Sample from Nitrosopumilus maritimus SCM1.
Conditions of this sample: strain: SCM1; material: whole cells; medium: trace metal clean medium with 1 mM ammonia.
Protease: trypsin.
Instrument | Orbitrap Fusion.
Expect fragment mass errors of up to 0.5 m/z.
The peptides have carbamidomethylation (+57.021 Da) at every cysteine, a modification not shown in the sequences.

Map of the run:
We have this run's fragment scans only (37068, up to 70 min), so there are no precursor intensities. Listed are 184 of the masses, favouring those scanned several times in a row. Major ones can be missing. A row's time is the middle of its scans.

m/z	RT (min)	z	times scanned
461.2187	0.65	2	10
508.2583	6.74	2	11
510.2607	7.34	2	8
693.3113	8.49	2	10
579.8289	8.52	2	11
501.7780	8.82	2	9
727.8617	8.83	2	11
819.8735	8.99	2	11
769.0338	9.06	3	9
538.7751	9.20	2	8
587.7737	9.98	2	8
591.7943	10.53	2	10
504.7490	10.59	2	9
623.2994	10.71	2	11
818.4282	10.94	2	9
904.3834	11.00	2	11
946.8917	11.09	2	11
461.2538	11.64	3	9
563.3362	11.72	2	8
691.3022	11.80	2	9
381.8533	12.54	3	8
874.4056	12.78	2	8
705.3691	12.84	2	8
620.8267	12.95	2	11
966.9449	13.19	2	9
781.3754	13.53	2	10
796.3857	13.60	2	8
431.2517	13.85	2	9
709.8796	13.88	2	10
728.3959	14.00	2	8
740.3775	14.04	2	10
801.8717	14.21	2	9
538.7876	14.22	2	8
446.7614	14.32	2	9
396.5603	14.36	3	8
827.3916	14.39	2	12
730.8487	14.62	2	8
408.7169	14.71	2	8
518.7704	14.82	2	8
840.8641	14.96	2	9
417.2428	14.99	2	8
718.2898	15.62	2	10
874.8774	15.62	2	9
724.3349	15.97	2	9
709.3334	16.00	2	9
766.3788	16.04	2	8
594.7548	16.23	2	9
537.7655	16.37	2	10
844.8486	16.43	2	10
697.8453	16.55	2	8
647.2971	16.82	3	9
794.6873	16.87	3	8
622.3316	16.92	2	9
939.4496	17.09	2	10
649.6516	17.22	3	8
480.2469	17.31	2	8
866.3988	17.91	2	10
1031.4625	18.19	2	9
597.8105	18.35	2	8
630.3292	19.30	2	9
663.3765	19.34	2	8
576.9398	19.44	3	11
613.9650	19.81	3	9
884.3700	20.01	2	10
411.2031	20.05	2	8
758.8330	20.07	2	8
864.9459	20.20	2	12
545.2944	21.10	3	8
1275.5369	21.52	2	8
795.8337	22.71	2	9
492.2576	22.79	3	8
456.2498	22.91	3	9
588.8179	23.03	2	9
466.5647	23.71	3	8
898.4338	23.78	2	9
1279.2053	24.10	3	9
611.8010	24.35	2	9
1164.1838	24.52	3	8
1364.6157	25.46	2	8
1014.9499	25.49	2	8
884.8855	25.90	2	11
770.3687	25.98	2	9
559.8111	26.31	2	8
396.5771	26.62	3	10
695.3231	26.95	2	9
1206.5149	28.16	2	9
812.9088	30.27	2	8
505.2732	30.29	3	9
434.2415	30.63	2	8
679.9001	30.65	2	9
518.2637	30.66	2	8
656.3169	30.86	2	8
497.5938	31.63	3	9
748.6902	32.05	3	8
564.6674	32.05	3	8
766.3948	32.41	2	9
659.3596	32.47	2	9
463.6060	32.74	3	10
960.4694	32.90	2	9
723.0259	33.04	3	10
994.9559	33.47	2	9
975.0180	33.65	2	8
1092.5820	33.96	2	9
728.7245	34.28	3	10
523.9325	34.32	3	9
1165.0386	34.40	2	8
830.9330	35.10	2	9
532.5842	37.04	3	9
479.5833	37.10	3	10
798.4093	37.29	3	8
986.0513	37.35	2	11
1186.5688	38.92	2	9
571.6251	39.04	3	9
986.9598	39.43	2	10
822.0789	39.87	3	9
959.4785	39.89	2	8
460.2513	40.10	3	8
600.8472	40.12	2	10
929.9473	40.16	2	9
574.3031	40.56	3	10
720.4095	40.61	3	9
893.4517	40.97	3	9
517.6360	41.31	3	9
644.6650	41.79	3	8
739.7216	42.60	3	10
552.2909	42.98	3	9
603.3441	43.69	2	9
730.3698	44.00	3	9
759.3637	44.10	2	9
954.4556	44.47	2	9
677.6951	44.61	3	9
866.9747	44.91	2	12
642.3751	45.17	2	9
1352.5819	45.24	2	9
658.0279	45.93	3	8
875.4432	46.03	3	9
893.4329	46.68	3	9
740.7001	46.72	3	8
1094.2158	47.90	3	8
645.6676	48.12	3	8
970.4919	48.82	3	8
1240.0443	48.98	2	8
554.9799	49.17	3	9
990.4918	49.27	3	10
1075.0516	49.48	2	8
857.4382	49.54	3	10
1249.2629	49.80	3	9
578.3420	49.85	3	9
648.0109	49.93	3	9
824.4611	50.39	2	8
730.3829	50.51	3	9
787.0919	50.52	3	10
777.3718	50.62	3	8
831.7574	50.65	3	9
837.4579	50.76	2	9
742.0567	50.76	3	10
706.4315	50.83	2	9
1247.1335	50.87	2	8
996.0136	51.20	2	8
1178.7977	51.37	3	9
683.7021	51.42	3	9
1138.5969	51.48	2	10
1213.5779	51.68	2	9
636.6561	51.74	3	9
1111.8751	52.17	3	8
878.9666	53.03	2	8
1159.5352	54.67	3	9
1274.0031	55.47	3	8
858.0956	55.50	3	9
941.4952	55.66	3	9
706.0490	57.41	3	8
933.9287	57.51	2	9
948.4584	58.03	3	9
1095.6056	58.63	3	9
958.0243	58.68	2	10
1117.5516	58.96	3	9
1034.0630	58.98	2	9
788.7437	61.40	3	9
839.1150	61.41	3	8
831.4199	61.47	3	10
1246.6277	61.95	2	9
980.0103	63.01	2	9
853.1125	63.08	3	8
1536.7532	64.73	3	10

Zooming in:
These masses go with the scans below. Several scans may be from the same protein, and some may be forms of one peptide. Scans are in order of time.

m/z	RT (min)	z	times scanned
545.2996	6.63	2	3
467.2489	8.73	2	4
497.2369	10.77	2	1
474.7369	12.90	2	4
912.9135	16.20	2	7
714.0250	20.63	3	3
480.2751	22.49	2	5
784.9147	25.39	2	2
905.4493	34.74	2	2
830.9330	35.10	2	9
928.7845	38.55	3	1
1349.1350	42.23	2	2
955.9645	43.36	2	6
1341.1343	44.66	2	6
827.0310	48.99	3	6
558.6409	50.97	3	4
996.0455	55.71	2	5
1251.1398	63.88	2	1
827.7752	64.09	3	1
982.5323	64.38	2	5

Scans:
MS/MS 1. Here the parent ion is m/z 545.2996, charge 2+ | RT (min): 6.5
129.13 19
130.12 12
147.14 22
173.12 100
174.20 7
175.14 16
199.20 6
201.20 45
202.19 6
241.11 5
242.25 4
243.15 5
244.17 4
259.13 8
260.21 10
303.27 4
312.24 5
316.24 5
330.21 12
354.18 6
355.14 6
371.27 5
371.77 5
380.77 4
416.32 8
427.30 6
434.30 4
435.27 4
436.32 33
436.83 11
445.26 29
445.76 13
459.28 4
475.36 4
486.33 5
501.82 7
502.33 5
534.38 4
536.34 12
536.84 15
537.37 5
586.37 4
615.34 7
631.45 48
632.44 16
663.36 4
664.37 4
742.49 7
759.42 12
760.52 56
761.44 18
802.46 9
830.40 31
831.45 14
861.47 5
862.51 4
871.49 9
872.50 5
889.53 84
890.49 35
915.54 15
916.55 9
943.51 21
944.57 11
Ion assignments: none made
Suggested sequence: unknown

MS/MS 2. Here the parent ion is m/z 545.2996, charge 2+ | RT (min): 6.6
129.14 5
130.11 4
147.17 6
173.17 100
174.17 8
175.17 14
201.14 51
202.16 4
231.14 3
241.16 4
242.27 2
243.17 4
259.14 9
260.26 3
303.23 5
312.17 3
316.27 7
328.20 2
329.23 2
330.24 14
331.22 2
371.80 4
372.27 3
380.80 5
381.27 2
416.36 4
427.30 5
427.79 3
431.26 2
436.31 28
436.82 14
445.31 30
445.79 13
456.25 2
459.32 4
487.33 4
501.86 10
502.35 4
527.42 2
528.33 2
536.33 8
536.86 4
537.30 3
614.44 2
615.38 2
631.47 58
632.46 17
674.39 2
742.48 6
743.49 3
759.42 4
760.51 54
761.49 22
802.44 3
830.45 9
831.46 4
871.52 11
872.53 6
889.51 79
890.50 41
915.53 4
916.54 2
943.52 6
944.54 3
Ion assignments: a2+ (173.17) | y1+ (175.17) | b2+ (201.14) | y2+ (303.23) | b3-H2O+ (312.17) | y6++ (316.27) | b3+ (330.24) | y7++ (380.80) | y3+ (416.36) | y8-H2O++ (436.31) | y8++ (445.31) | b4+ (459.32) | y4+ (487.33) | y9++ (501.86) | y5-NH3+ (527.42) | parent-H2O++ (536.33) | y6-NH3+ (614.44) | y6+ (631.47) | y6+ iso1 (632.46) | b7+ (674.39) | y7-H2O+ (742.48) | a8+ (759.42) | y7+ (760.51) | y7+ iso1 (761.49) | y8-H2O+ (871.52) | y8+ (889.51) | y8+ iso1 (890.50) | b9+ (915.53) | b9+ iso1 (916.54)
Suggested sequence: SLEESGALKR, probability 99%

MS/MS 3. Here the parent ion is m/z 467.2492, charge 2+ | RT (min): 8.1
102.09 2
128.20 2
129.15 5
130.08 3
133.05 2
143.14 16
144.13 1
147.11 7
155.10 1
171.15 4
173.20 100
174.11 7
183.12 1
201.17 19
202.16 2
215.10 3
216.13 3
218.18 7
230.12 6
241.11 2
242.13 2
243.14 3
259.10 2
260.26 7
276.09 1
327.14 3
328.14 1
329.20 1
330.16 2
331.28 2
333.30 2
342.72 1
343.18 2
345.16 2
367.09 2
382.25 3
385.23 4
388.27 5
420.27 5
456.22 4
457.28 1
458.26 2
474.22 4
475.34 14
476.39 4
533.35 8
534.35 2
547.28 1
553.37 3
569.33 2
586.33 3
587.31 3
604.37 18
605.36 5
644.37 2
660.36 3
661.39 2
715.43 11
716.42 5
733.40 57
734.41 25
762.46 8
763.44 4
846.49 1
Against scan 2, this peptide measures about 156.10 Da lighter. Shared peaks include that scan's b2+. Moved by the same mass: that scan's y2+ to 147.11 (y1+ here), y3+ to 260.26 (y2+ here), y4+ to 331.28 (y3+ here), y6+ to 475.34 (y5+ here), y7+ to 604.37 (y6+ here).
Ion assignments: y1-H2O+ (129.15) | y1+ (147.11) | a2+ (173.20) | b2+ (201.17) | y2-NH3+ (243.14) | y2+ (260.26) | y3+ (331.28) | y4+ (388.27) | y5+ (475.34) | y5+ iso1 (476.39) | y6-H2O+ (586.33) | y6-NH3+ (587.31) | y6+ (604.37) | y6+ iso1 (605.36) | y7-H2O+ (715.43) | y7+ (733.40) | y7+ iso1 (734.41)
Suggested sequence: SLEESGALK, probability 99%

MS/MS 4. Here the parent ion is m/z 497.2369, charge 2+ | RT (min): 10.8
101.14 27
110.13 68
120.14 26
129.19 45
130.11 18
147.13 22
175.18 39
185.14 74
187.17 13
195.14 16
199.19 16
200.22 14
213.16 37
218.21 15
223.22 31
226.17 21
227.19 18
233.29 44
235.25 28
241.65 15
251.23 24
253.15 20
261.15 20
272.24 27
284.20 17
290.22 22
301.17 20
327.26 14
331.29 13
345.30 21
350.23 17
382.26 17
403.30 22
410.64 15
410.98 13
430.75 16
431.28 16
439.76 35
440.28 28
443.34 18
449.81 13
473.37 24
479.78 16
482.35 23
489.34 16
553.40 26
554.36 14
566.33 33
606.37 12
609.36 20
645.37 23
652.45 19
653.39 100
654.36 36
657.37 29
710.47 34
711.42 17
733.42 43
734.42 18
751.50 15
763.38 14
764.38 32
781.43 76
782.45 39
Ion assignments: y1+ (175.18) | a2+ (185.14) | b2-H2O+ (195.14) | b2+ (213.16) | y2+ (290.22) | y5++ (327.26) | y3+ (403.30) | y7++ (439.76) | y4+ (566.33) | y5+ (653.39) | y5+ iso1 (654.36) | y6-H2O+ (763.38) | y6+ (781.43) | y6+ iso1 (782.45)
Suggested sequence: DPQSYIDR, probability 99%

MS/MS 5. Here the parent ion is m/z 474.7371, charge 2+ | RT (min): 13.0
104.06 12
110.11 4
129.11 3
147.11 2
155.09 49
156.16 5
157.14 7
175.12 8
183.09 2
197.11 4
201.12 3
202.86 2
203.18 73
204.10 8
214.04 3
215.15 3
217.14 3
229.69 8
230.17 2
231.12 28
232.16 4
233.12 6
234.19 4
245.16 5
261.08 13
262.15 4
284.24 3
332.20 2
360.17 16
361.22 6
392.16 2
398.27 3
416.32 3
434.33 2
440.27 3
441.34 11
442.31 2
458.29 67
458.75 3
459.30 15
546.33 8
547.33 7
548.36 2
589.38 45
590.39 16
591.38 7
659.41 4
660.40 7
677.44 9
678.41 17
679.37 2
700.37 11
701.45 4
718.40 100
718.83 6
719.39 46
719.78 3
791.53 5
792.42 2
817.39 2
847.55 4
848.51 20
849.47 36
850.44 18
Ion assignments: Imm-M (104.06) | y1-H2O+ (157.14) | y1+ (175.12) | a2+ (203.18) | y4++ (229.69) | b2+ (231.12) | y2-NH3+ (245.16) | y2+ (262.15) | a3+ (332.20) | b3+ (360.17) | y3+ (361.22) | y4-H2O+ (440.27) | y4-NH3+ (441.34) | y4-NH3+ iso1 (442.31) | y4+ (458.29) | y5+ (589.38) | y5+ iso1 (590.39) | y6-H2O+ (700.37) | y6-H2O+ iso1 (701.45) | y6+ (718.40) | y7+ (849.47) | y7+ iso1 (850.44)
Suggested sequence: VMEMPVSR, probability 99%

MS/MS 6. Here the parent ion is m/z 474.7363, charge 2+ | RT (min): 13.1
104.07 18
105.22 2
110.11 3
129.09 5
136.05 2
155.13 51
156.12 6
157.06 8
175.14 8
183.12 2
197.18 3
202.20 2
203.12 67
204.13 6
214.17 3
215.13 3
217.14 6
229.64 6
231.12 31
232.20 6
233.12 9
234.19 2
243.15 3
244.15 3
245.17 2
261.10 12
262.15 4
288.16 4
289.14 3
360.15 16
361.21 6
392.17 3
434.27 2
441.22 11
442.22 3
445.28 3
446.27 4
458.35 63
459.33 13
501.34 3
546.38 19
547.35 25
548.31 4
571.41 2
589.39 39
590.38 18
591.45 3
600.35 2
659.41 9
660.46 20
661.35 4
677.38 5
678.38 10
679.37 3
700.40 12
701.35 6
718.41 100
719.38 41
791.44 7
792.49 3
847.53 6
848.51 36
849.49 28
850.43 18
Same precursor as scan 5 and at about the same time. Recurring here: that scan's b3+, y1+, y2+, y4+, y4++, y5+, y6+ and y7+.
Ion assignments: Imm-M (104.07) | y1-H2O+ (157.06) | y1+ (175.14) | a2+ (203.12) | y4++ (229.64) | b2+ (231.12) | y2-H2O+ (244.15) | y2+ (262.15) | b3+ (360.15) | y4-NH3+ (441.22) | y4-NH3+ iso1 (442.22) | y4+ (458.35) | y4+ iso1 (459.33) | y5-H2O+ (571.41) | y5+ (589.39) | y5+ iso1 (590.38) | a6+ (659.41) | y6-H2O+ (700.40) | y6+ (718.41) | y6+ iso1 (719.38) | y7+ (849.49) | y7+ iso1 (850.43)
Suggested sequence: VMEMPVSR, probability 99%

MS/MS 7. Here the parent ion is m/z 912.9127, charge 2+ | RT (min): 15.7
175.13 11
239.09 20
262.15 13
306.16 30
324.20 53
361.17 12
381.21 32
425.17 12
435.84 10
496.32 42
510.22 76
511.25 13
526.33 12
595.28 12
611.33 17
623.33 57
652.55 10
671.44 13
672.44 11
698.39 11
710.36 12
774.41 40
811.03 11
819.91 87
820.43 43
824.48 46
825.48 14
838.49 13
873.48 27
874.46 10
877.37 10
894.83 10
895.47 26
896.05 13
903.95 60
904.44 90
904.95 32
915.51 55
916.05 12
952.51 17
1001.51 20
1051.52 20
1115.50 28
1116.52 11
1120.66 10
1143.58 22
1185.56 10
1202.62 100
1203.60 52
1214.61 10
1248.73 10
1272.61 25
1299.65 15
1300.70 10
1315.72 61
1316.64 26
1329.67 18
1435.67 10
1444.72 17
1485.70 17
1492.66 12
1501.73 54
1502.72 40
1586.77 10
Ion assignments: y1+ (175.13) | y2+ (262.15) | b3-H2O+ (306.16) | b3+ (324.20) | b4+ (381.21) | y3+ (425.17) | y4+ (496.32) | b5+ (510.22) | b5+ iso1 (511.25) | b10++ (526.33) | a6+ (595.28) | y5+ (611.33) | b6+ (623.33) | b7+ (710.36) | y6+ (774.41) | y14++ (819.91) | b8+ (824.48) | b8+ iso1 (825.48) | y7+ (873.48) | y7+ iso1 (874.46) | y15++ (877.37) | parent-H2O++ (903.95) | b9+ (952.51) | y8+ (1001.51) | b10+ (1051.52) | y9+ (1115.50) | y9+ iso1 (1116.52) | y10-NH3+ (1185.56) | y10+ (1202.62) | y10+ iso1 (1203.60) | b11+ (1214.61) | y11+ (1315.72) | y11+ iso1 (1316.64) | b12+ (1329.67) | y12+ (1444.72) | y13+ (1501.73) | y13+ iso1 (1502.72)
Suggested sequence: ADHGEISNQVYDAYSR, probability 99%

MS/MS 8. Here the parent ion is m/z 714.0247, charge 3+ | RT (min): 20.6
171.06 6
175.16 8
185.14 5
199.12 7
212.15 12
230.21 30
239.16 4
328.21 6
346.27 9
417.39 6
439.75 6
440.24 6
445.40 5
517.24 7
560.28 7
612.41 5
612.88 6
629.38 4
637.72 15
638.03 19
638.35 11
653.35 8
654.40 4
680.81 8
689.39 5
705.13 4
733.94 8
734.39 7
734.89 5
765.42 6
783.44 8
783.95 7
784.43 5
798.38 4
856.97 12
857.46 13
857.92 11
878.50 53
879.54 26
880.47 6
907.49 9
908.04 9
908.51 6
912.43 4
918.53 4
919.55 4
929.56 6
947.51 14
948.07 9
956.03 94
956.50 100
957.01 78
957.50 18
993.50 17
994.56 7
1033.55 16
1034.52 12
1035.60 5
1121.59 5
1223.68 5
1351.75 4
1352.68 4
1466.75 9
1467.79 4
Compared with scan 4, the neutral mass is about 1146.59 Da heavier. Recurring here: that scan's y1+, y5+ and y7++.
Ion assignments: y1+ (175.16) | b2-H2O+ (212.15) | b2+ (230.21) | y7++ (439.75) | y16+++ (638.03) | y5+ (653.35) | y5+ iso1 (654.40) | y12++ (733.94) | y13++ (783.44) | y14++ (856.97) | y7+ (878.50) | y7+ iso1 (879.54) | y15++ (907.49) | b8+ (918.53) | y16++ (956.03) | y8+ (993.50) | y8+ iso1 (994.56) | y9+ (1121.59) | y11+ (1351.75) | y11+ iso1 (1352.68) | y12+ (1466.75) | y12+ iso1 (1467.79)
Suggested sequence: TKPTFVDETKDPQSYIDR, probability 99%

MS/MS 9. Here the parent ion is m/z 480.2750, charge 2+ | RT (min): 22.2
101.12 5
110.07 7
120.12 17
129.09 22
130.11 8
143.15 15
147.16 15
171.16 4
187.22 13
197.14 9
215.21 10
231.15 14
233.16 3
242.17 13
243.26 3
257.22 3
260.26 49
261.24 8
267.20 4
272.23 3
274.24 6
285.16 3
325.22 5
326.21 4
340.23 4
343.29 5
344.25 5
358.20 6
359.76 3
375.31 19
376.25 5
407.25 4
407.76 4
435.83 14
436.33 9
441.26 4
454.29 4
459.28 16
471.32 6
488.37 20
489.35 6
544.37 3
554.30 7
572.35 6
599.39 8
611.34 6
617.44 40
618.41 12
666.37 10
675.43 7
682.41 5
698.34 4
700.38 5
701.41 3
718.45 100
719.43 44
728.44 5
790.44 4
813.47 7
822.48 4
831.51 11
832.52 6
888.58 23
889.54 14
Ion assignments: a2+ (101.12) | b2+ (129.09) | y1+ (147.16) | b3+ (242.17) | y2+ (260.26) | b4-H2O+ (325.22) | b4+ (343.29) | y3-NH3+ (358.20) | y6++ (359.76) | y3+ (375.31) | y3+ iso1 (376.25) | y8-H2O++ (435.83) | b5-H2O+ (454.29) | y4+ (488.37) | y4+ iso1 (489.35) | y5-H2O+ (599.39) | y5+ (617.44) | y5+ iso1 (618.41) | b7-H2O+ (682.41) | b7+ (700.38) | y6+ (718.45) | y6+ iso1 (719.43) | b8+ (813.47) | y7+ (831.51) | y7+ iso1 (832.52) | y8+ (888.58) | y8+ iso1 (889.54)
Suggested sequence: AGLTEIDLK, probability 99%

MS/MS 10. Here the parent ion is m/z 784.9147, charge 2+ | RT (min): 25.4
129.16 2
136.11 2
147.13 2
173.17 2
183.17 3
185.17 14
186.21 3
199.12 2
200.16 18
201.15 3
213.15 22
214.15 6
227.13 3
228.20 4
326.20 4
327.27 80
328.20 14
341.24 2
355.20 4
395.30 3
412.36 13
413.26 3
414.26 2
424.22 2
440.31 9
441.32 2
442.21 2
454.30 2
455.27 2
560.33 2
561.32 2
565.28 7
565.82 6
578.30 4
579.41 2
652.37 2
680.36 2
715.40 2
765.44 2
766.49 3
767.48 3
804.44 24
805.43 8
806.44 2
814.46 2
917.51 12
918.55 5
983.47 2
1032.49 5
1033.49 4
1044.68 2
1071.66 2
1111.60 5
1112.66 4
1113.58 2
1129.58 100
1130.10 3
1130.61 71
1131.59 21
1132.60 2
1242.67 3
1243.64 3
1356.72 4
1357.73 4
Ion assignments: y1-H2O+ (129.16) | y1+ (147.13) | a2+ (185.17) | b2+ (213.15) | b3+ (327.27) | a4+ (412.36) | b4+ (440.31) | b4+ iso1 (441.32) | y5-H2O+ (560.33) | y5-NH3+ (561.32) | y10++ (565.28) | y5+ (578.30) | y5+ iso1 (579.41) | b6+ (652.37) | b7+ (765.44) | y7+ (804.44) | y7+ iso1 (805.43) | y8+ (917.51) | y8+ iso1 (918.55) | y9+ (1032.49) | y9+ iso1 (1033.49) | y10-H2O+ (1111.60) | y10+ (1129.58) | y11+ (1242.67) | y12+ (1356.72) | y12+ iso1 (1357.73)
Suggested sequence: IVNIPDLPEQSSEK, probability 99%

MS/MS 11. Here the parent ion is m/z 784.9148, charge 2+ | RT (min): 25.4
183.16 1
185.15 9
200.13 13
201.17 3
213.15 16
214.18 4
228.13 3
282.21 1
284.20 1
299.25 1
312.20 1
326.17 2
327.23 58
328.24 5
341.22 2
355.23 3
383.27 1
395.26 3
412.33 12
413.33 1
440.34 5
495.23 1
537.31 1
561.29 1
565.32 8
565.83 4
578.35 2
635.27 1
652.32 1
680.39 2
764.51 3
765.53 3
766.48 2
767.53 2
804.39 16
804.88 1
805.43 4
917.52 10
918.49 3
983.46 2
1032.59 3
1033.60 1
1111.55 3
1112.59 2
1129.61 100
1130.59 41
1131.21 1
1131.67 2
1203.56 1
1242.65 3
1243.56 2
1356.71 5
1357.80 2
Same precursor as scan 10 and at about the same time. Shared peaks include that scan's y5+, y7+, y8+, y9+, y10+, y10++, y11+ and y12+.
Ion assignments: a2+ (185.15) | b2+ (213.15) | a3+ (299.25) | b3+ (327.23) | a4+ (412.33) | b4+ (440.34) | y10++ (565.32) | y5+ (578.35) | b7+ (765.53) | y7+ (804.39) | y8+ (917.52) | y8+ iso1 (918.49) | y9+ (1032.59) | y9+ iso1 (1033.60) | y10-H2O+ (1111.55) | y10+ (1129.61) | y10+ iso1 (1130.59) | y11+ (1242.65) | y11+ iso1 (1243.56) | y12+ (1356.71) | y12+ iso1 (1357.80)
Suggested sequence: IVNIPDLPEQSSEK, probability 99%

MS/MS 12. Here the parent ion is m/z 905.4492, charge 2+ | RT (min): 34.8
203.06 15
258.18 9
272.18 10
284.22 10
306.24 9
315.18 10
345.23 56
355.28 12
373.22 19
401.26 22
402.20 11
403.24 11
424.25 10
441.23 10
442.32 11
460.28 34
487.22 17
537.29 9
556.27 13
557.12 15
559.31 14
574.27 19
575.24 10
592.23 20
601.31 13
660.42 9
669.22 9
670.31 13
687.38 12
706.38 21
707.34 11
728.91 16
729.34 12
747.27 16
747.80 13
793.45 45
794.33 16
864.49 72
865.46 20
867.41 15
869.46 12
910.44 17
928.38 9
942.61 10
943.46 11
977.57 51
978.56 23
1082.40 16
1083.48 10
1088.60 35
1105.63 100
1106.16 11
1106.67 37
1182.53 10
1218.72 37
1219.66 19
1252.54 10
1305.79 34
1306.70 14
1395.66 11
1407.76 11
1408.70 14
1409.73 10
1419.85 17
Ion assignments: b2+ (203.06) | b3-H2O+ (272.18) | y3+ (345.23) | b4-H2O+ (373.22) | y4-H2O+ (442.32) | y4+ (460.28) | b5-H2O+ (487.22) | y5+ (559.31) | b6-H2O+ (574.27) | b6+ (592.23) | b7-H2O+ (687.38) | y6+ (706.38) | y6+ iso1 (707.34) | y7+ (793.45) | y7+ iso1 (794.33) | y8+ (864.49) | y8+ iso1 (865.46) | b9-H2O+ (928.38) | y9+ (977.57) | y9+ iso1 (978.56) | y10-NH3+ (1088.60) | y10+ (1105.63) | y11+ (1218.72) | y11+ iso1 (1219.66) | y12+ (1305.79) | y12+ iso1 (1306.70) | y13+ (1419.85)
Suggested sequence: DSSTNSIQIASFVDPTK, probability 99%

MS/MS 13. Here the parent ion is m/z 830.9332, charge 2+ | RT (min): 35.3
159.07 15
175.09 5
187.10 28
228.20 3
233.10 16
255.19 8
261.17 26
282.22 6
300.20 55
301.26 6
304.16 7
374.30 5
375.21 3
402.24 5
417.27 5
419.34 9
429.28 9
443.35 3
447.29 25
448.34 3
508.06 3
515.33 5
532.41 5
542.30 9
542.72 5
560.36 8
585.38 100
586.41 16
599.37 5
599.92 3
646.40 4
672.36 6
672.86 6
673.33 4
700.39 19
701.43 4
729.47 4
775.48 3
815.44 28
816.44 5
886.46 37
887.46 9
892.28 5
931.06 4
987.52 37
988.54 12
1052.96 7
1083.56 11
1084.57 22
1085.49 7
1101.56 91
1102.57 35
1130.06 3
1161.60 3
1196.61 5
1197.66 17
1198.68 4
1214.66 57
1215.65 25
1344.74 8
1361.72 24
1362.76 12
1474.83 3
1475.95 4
Ion assignments: a2+ (159.07) | y1+ (175.09) | b2+ (187.10) | b3-H2O+ (282.22) | b3+ (300.20) | y2+ (304.16) | y3+ (417.27) | a4+ (419.34) | b4-H2O+ (429.28) | b4+ (447.29) | b4+ iso1 (448.34) | a5+ (532.41) | b5-H2O+ or y10-H2O++ (542.30) | b5+ (560.36) | y5+ (585.38) | y5+ iso1 (586.41) | a6+ (646.40) | y12-H2O++ (672.36) | y6+ (700.39) | y6+ iso1 (701.43) | b7+ (775.48) | y7+ (815.44) | y7+ iso1 (816.44) | y8+ (886.46) | y8+ iso1 (887.46) | y9+ (987.52) | y9+ iso1 (988.54) | y10-H2O+ (1083.56) | y10-NH3+ (1084.57) | y10-NH3+ iso1 (1085.49) | y10+ (1101.56) | y10+ iso1 (1102.57) | y11-H2O+ (1196.61) | y11-NH3+ (1197.66) | y11-NH3+ iso1 (1198.68) | y11+ (1214.66) | y11+ iso1 (1215.65) | y12-NH3+ (1344.74) | y12+ (1361.72) | y12+ iso1 (1362.76) | y13+ (1474.83) | y13+ iso1 (1475.95)
Suggested sequence: SVLFLNTADDPAIER, probability 99%

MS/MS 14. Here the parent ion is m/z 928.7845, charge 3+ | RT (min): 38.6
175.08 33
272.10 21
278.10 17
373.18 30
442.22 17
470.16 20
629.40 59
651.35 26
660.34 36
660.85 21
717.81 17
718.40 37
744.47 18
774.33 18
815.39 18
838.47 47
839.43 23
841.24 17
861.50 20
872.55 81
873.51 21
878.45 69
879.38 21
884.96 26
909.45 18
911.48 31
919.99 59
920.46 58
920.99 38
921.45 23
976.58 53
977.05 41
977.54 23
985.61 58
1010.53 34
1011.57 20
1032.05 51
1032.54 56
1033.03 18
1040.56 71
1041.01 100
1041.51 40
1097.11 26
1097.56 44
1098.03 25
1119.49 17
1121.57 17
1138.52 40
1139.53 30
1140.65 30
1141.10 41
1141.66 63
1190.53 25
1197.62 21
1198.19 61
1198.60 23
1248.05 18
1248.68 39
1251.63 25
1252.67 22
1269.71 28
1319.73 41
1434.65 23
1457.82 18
Ion assignments: y1+ (175.08) | b3-H2O+ or y2-H2O+ (272.10) | b4-H2O+ (373.18) | y17+++ or y11-H2O++ (651.35) | y11++ (660.34) | y12++ (717.81) | b8-H2O+ (815.39) | y14++ (841.24) | y7-NH3+ or y23+++ (861.50) | y7+ (878.45) | y7+ iso1 (879.38) | y16++ (919.99) | y17++ (976.58) | y18++ (1041.01) | y19++ (1097.56) | y9+ (1121.57) | y21++ (1197.62) | b23++ or y22++ (1248.05) | b12+ (1251.63) | b12+ iso1 (1252.67) | y11+ (1319.73) | y12+ (1434.65)
Suggested sequence: DSSTNSIQIASFVDPTKDPQSYIDR, probability 99%

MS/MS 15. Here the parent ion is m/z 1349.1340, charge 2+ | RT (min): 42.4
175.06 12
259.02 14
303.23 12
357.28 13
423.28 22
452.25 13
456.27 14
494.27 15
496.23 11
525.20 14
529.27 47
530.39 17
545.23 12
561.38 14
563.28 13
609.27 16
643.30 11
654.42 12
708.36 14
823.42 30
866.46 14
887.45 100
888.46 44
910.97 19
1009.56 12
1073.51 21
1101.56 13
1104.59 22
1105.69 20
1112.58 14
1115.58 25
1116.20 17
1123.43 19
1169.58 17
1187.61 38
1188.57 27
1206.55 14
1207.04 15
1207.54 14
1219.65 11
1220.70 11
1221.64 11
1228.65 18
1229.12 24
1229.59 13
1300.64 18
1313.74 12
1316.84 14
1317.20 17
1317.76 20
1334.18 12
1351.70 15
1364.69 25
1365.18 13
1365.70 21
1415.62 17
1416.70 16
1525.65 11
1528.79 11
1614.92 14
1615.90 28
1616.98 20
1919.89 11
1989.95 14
Ion assignments: y1+ (175.06) | y2+ (303.23) | y4+ (529.27) | y4+ iso1 (530.39) | y5+ (643.30) | b7+ (708.36) | a9+ (866.46) | y7+ (887.45) | y7+ iso1 (888.46) | y9+ (1073.51) | b11+ (1169.58) | y10+ (1187.61) | y10+ iso1 (1188.57) | y21++ (1206.55) | y11+ (1300.64) | y12+ (1415.62) | y12+ iso1 (1416.70) | y13+ (1528.79) | y17+ (1989.95)
Suggested sequence: DGLPDPIADQFIDINGEPM[Oxidation]NPEQR, probability 99%

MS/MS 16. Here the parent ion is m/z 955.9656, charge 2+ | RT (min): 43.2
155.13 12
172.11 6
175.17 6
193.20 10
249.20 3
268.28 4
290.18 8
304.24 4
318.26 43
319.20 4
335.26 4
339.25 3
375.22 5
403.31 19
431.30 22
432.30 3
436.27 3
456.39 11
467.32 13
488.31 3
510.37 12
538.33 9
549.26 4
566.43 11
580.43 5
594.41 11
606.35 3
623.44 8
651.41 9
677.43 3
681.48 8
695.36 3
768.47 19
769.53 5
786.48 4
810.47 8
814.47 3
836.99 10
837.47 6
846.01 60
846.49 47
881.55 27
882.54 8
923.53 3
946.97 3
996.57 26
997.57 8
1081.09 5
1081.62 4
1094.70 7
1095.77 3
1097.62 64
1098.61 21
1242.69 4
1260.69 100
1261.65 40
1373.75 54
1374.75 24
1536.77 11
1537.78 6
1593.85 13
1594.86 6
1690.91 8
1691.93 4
Ion assignments: y1+ (175.17) | a2+ (193.20) | a3+ (290.18) | y2+ (304.24) | b3+ (318.26) | b4+ (375.22) | y3+ (467.32) | a5+ (510.37) | b5+ (538.33) | y9++ (549.26) | y4+ (580.43) | a6+ (623.44) | b6+ (651.41) | y5+ (681.48) | y6+ (768.47) | y6+ iso1 (769.53) | a7+ (786.48) | b7+ (814.47) | y14-H2O++ (836.99) | y14++ (846.01) | y7+ (881.55) | y7+ iso1 (882.54) | parent-H2O++ (946.97) | y8+ (996.57) | y8+ iso1 (997.57) | y9+ (1097.62) | y9+ iso1 (1098.61) | y10-H2O+ (1242.69) | y10+ (1260.69) | y10+ iso1 (1261.65) | y11+ (1373.75) | y11+ iso1 (1374.75) | y12+ (1536.77) | y12+ iso1 (1537.78) | y13+ (1593.85) | y13+ iso1 (1594.86) | y14+ (1690.91) | y14+ iso1 (1691.93)
Suggested sequence: GYPGYLYTDLSTIYER, probability 99%

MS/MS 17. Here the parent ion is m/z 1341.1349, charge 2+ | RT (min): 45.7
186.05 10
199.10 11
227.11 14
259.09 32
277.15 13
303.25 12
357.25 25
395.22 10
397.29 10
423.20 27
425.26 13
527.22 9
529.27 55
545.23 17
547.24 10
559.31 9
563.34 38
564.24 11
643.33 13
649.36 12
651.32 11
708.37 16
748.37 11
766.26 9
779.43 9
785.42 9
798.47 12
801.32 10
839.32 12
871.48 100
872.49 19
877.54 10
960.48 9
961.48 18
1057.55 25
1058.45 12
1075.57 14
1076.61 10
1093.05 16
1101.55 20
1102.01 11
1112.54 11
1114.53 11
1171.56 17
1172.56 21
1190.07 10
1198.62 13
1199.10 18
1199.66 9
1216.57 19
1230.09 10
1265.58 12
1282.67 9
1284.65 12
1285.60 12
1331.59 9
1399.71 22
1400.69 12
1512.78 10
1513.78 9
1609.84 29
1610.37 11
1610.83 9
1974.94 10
Compared with scan 15, this peptide measures about 16.00 Da lighter. Shared peaks include scan 15's b7+, y2+, y4+ and y5+. Moved by the same mass: that scan's y7+ to 871.48, y9+ to 1057.55, y10+ to 1171.56, y11+ to 1284.65, y12+ to 1399.71.
Ion assignments: y2+ (303.25) | y4+ (529.27) | y5+ (643.33) | b7+ (708.37) | b8+ (779.43) | y7+ (871.48) | y7+ iso1 (872.49) | y9+ (1057.55) | y9+ iso1 (1058.45) | y10+ (1171.56) | y21++ (1198.62) | b12-NH3+ (1265.58) | b12+ (1282.67) | y11+ (1284.65) | y11+ iso1 (1285.60) | y12+ (1399.71) | y12+ iso1 (1400.69) | y13+ (1512.78) | y13+ iso1 (1513.78)
Suggested sequence: DGLPDPIADQFIDINGEPMNPEQR, probability 99%

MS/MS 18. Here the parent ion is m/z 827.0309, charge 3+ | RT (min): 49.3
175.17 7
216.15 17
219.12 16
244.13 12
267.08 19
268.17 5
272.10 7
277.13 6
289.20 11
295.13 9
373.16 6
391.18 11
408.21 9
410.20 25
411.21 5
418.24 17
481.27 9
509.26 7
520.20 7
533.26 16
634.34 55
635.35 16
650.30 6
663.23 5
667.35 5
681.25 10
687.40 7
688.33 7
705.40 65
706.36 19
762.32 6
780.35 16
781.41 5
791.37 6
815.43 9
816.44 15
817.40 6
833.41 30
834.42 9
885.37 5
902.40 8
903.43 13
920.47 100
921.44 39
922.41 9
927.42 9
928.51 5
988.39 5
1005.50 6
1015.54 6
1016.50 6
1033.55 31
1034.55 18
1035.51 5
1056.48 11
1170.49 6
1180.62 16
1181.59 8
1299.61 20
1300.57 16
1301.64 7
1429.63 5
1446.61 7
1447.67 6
Ion assignments: y1+ (175.17) | a2+ or y4++ (267.08) | y2-NH3+ (272.10) | b2-H2O+ (277.13) | y2+ (289.20) | b2+ (295.13) | b3+ (410.20) | b3+ iso1 (411.21) | y3+ (418.24) | a4+ (481.27) | b4+ (509.26) | y4+ (533.26) | y5+ (634.34) | y5+ iso1 (635.35) | b11++ (650.30) | b6-H2O+ (663.23) | b6+ (681.25) | y6-H2O+ (687.40) | y6+ (705.40) | y6+ iso1 (706.36) | b7-H2O+ (762.32) | b7+ (780.35) | b7+ iso1 (781.41) | y7-NH3+ (816.44) | y7-NH3+ iso1 (817.40) | y7+ (833.41) | y7+ iso1 (834.42) | y8-H2O+ (902.40) | y8-NH3+ (903.43) | y8+ (920.47) | y8+ iso1 (921.44) | b8+ (927.42) | b8+ iso1 (928.51) | y9-H2O+ (1015.54) | y9+ (1033.55) | y9+ iso1 (1034.55) | b9+ (1056.48) | b10+ (1170.49) | y10+ (1180.62) | y10+ iso1 (1181.59) | b11+ (1299.61) | b11+ iso1 (1300.57) | b12-NH3+ (1429.63) | b12+ (1446.61) | b12+ iso1 (1447.67)
Suggested sequence: YMDVGDVFENEFLSQATDENR, probability 99%

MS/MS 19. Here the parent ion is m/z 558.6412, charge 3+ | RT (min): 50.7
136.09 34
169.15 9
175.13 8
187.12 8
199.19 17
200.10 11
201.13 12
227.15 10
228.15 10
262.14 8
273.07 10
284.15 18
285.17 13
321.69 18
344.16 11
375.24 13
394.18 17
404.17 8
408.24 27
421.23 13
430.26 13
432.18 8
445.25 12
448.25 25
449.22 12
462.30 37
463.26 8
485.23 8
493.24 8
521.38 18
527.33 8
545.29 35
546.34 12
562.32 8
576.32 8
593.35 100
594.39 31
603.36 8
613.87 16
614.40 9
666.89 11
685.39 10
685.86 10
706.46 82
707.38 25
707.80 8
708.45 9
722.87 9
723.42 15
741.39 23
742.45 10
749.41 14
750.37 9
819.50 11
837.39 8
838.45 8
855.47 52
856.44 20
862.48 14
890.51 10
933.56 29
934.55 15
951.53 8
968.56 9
Ion assignments: Imm-Y (136.09) | y1+ (175.13) | y2+ (262.14) | y3+ (375.24) | b4-H2O+ (430.26) | y4-NH3+ (445.25) | b4+ (448.25) | y4+ (462.30) | y4+ iso1 (463.26) | b9++ (485.23) | b5-H2O+ (527.33) | b5+ (545.29) | b5+ iso1 (546.34) | y5-NH3+ (576.32) | y5+ (593.35) | y5+ iso1 (594.39) | y11++ (613.87) | y6+ (706.46) | y6+ iso1 (707.38) | b7-H2O+ (723.42) | b7+ (741.39) | b7+ iso1 (742.45) | y7+ (819.50) | b8+ (855.47) | b8+ iso1 (856.44) | y8+ (933.56) | y8+ iso1 (934.55) | b9-NH3+ (951.53) | b9+ (968.56)
Suggested sequence: QGVYPPVNILMSLSR, probability 99%

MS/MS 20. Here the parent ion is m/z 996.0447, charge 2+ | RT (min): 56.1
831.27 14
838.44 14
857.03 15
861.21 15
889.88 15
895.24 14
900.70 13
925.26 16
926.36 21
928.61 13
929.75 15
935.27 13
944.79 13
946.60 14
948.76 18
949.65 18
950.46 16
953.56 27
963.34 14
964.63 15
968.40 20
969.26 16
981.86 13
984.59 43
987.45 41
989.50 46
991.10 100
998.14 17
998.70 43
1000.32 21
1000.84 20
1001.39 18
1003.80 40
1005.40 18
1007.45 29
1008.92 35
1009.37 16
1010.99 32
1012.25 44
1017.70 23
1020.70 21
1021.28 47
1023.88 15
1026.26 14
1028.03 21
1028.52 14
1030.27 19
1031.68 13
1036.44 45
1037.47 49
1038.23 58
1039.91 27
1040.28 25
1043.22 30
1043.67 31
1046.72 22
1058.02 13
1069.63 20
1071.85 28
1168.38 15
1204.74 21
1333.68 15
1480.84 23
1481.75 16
Ion assignments: b9-NH3+ or y10-NH3+ (928.61) | parent-H2O++ (987.45) | y11+ or b10+ (1046.72) | y13+ (1204.74) | y14+ (1333.68) | y15+ (1480.84) | y15+ iso1 (1481.75)
Suggested sequence: AIVQVFEGTTGLSIAATNAK, probability 60%

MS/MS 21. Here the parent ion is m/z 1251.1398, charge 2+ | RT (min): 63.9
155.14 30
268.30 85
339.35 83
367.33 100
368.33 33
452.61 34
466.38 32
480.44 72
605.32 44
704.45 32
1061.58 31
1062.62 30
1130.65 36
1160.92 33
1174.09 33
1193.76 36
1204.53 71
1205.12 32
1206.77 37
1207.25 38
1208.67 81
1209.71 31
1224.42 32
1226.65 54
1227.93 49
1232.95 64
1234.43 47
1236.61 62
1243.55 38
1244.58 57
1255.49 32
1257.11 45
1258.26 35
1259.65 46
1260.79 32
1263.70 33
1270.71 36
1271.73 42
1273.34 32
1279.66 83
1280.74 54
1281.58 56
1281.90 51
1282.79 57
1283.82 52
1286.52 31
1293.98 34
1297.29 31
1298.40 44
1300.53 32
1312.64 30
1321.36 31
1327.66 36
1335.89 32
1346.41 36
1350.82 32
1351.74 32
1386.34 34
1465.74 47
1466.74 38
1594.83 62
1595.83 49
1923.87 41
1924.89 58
Ion assignments: b2+ (155.14) | b3+ (268.30) | b4+ (367.33) | b4+ iso1 (368.33) | b5+ (480.44) | y5+ (605.32) | y6+ (704.45) | y9+ (1061.58) | y21++ (1174.09) | y10+ (1208.67) | y10+ iso1 (1209.71) | y11+ (1279.66) | y11+ iso1 (1280.74) | y12+ (1350.82) | y12+ iso1 (1351.74)
Suggested sequence: GPLVIVDDVENAAFDELVEVETK, probability 90%

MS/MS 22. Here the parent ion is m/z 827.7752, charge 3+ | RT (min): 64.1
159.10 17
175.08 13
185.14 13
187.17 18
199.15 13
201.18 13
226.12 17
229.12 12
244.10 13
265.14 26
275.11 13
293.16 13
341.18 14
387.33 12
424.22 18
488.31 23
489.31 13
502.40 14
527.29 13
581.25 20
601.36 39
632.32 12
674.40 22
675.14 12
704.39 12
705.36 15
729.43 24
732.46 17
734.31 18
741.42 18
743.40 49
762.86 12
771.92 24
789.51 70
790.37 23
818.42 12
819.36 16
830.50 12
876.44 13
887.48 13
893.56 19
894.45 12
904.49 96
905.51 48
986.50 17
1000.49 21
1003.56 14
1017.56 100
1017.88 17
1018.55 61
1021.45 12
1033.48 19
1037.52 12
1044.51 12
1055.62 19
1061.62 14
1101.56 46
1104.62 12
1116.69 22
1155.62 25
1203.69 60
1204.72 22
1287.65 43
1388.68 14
Ion assignments: y1+ (175.08) | a2+ (265.14) | b2-H2O+ (275.11) | b2+ (293.16) | y3+ (387.33) | y4+ (488.31) | y5+ (601.36) | b12-H2O++ (674.40) | y6+ (732.46) | y7+ (789.51) | y7+ iso1 (790.37) | b7-NH3+ (876.44) | y8-NH3+ (887.48) | b7+ (893.56) | b7+ iso1 (894.45) | y8+ (904.49) | y8+ iso1 (905.51) | b8-H2O+ (1003.56) | y9+ (1017.56) | b8+ (1021.45) | b20++ or b9-H2O+ (1104.62) | y10+ (1116.69) | y11+ (1203.69) | y11+ iso1 (1204.72)
Suggested sequence: EYPKDFIQTGVSVIDGMITLVR, probability 99%

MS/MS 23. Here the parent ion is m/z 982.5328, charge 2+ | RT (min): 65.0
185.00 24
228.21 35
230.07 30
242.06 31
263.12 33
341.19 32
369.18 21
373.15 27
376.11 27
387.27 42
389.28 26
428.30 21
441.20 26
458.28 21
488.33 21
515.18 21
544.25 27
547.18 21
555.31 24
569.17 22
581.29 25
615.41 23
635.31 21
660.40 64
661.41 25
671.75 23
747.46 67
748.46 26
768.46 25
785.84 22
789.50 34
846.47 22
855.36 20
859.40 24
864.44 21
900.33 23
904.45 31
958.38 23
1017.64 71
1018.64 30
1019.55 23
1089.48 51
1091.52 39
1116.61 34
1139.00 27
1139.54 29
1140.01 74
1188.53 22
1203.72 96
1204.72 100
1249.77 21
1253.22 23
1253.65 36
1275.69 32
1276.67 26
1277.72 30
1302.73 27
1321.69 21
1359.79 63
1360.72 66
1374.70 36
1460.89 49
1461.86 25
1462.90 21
Relative to scan 22, the neutral mass is about 517.25 Da lighter. The peaks in common include that scan's y3+, y4+, y7+, y8+, y9+, y10+ and y11+. Moved by the same mass: that scan's b7+ to 376.11 (b3+ here).
Ion assignments: b2+ (263.12) | b3+ (376.11) | y3+ (387.27) | y4+ (488.33) | y7+ (789.50) | y8+ (904.45) | y9+ (1017.64) | y9+ iso1 (1018.64) | y10+ (1116.61) | y11+ (1203.72) | y12+ (1302.73) | y13+ (1359.79) | y13+ iso1 (1360.72) | y14+ (1460.89) | y14+ iso1 (1461.86)
Suggested sequence: DFIQTGVSVIDGMITLVR, probability 99%

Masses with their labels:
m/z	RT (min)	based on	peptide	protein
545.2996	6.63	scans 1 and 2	SLEESGALKR	atpB
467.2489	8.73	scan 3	SLEESGALK	atpB
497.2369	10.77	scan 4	DPQSYIDR	CARDB domain-containing protein (A9A521)
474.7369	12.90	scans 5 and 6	VMEMPVSR	atpB
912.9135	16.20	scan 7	ADHGEISNQVYDAYSR	atpB
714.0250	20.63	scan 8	TKPTFVDETKDPQSYIDR	CARDB domain-containing protein (A9A521)
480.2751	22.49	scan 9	AGLTEIDLK	atpB
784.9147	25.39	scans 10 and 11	IVNIPDLPEQSSEK	CARDB domain-containing protein (A9A521)
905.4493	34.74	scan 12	DSSTNSIQIASFVDPTK	CARDB domain-containing protein (A9A521)
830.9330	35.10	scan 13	SVLFLNTADDPAIER	atpB
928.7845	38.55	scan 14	DSSTNSIQIASFVDPTKDPQSYIDR	CARDB domain-containing protein (A9A521)
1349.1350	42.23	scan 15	DGLPDPIADQFIDINGEPM[Oxidation]NPEQR	atpB
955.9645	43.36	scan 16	GYPGYLYTDLSTIYER	atpB
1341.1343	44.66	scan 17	DGLPDPIADQFIDINGEPMNPEQR	atpB
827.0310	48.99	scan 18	YMDVGDVFENEFLSQATDENR	atpB
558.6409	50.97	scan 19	QGVYPPVNILMSLSR	atpB
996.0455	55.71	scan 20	AIVQVFEGTTGLSIAATNAK (uncertain)	atpB, if the peptide is right
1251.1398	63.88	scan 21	GPLVIVDDVENAAFDELVEVETK	atpB
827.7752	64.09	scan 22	EYPKDFIQTGVSVIDGMITLVR	atpB
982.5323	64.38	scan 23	DFIQTGVSVIDGMITLVR	atpB

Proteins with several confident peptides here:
- Scans 2, 3, 5, 6, 7, 9, 13, 15, 16, 17, 18, 19, 21, 22 and 23: 13 peptides of A-type ATP synthase subunit B (atpB, A9A2Q9). These scans cover residues 17-39, 80-87, 102-147, 201-225, 276-291, 340-354, 367-382 and 396-425 of its 461 residues. Scan 20 may belong here too.
- Scans 4, 8, 10, 11, 12 and 14: 5 peptides of CARDB domain-containing protein (Nmar_0030, A9A521). These scans cover residues 144-168 and 236-267 of its 334 residues.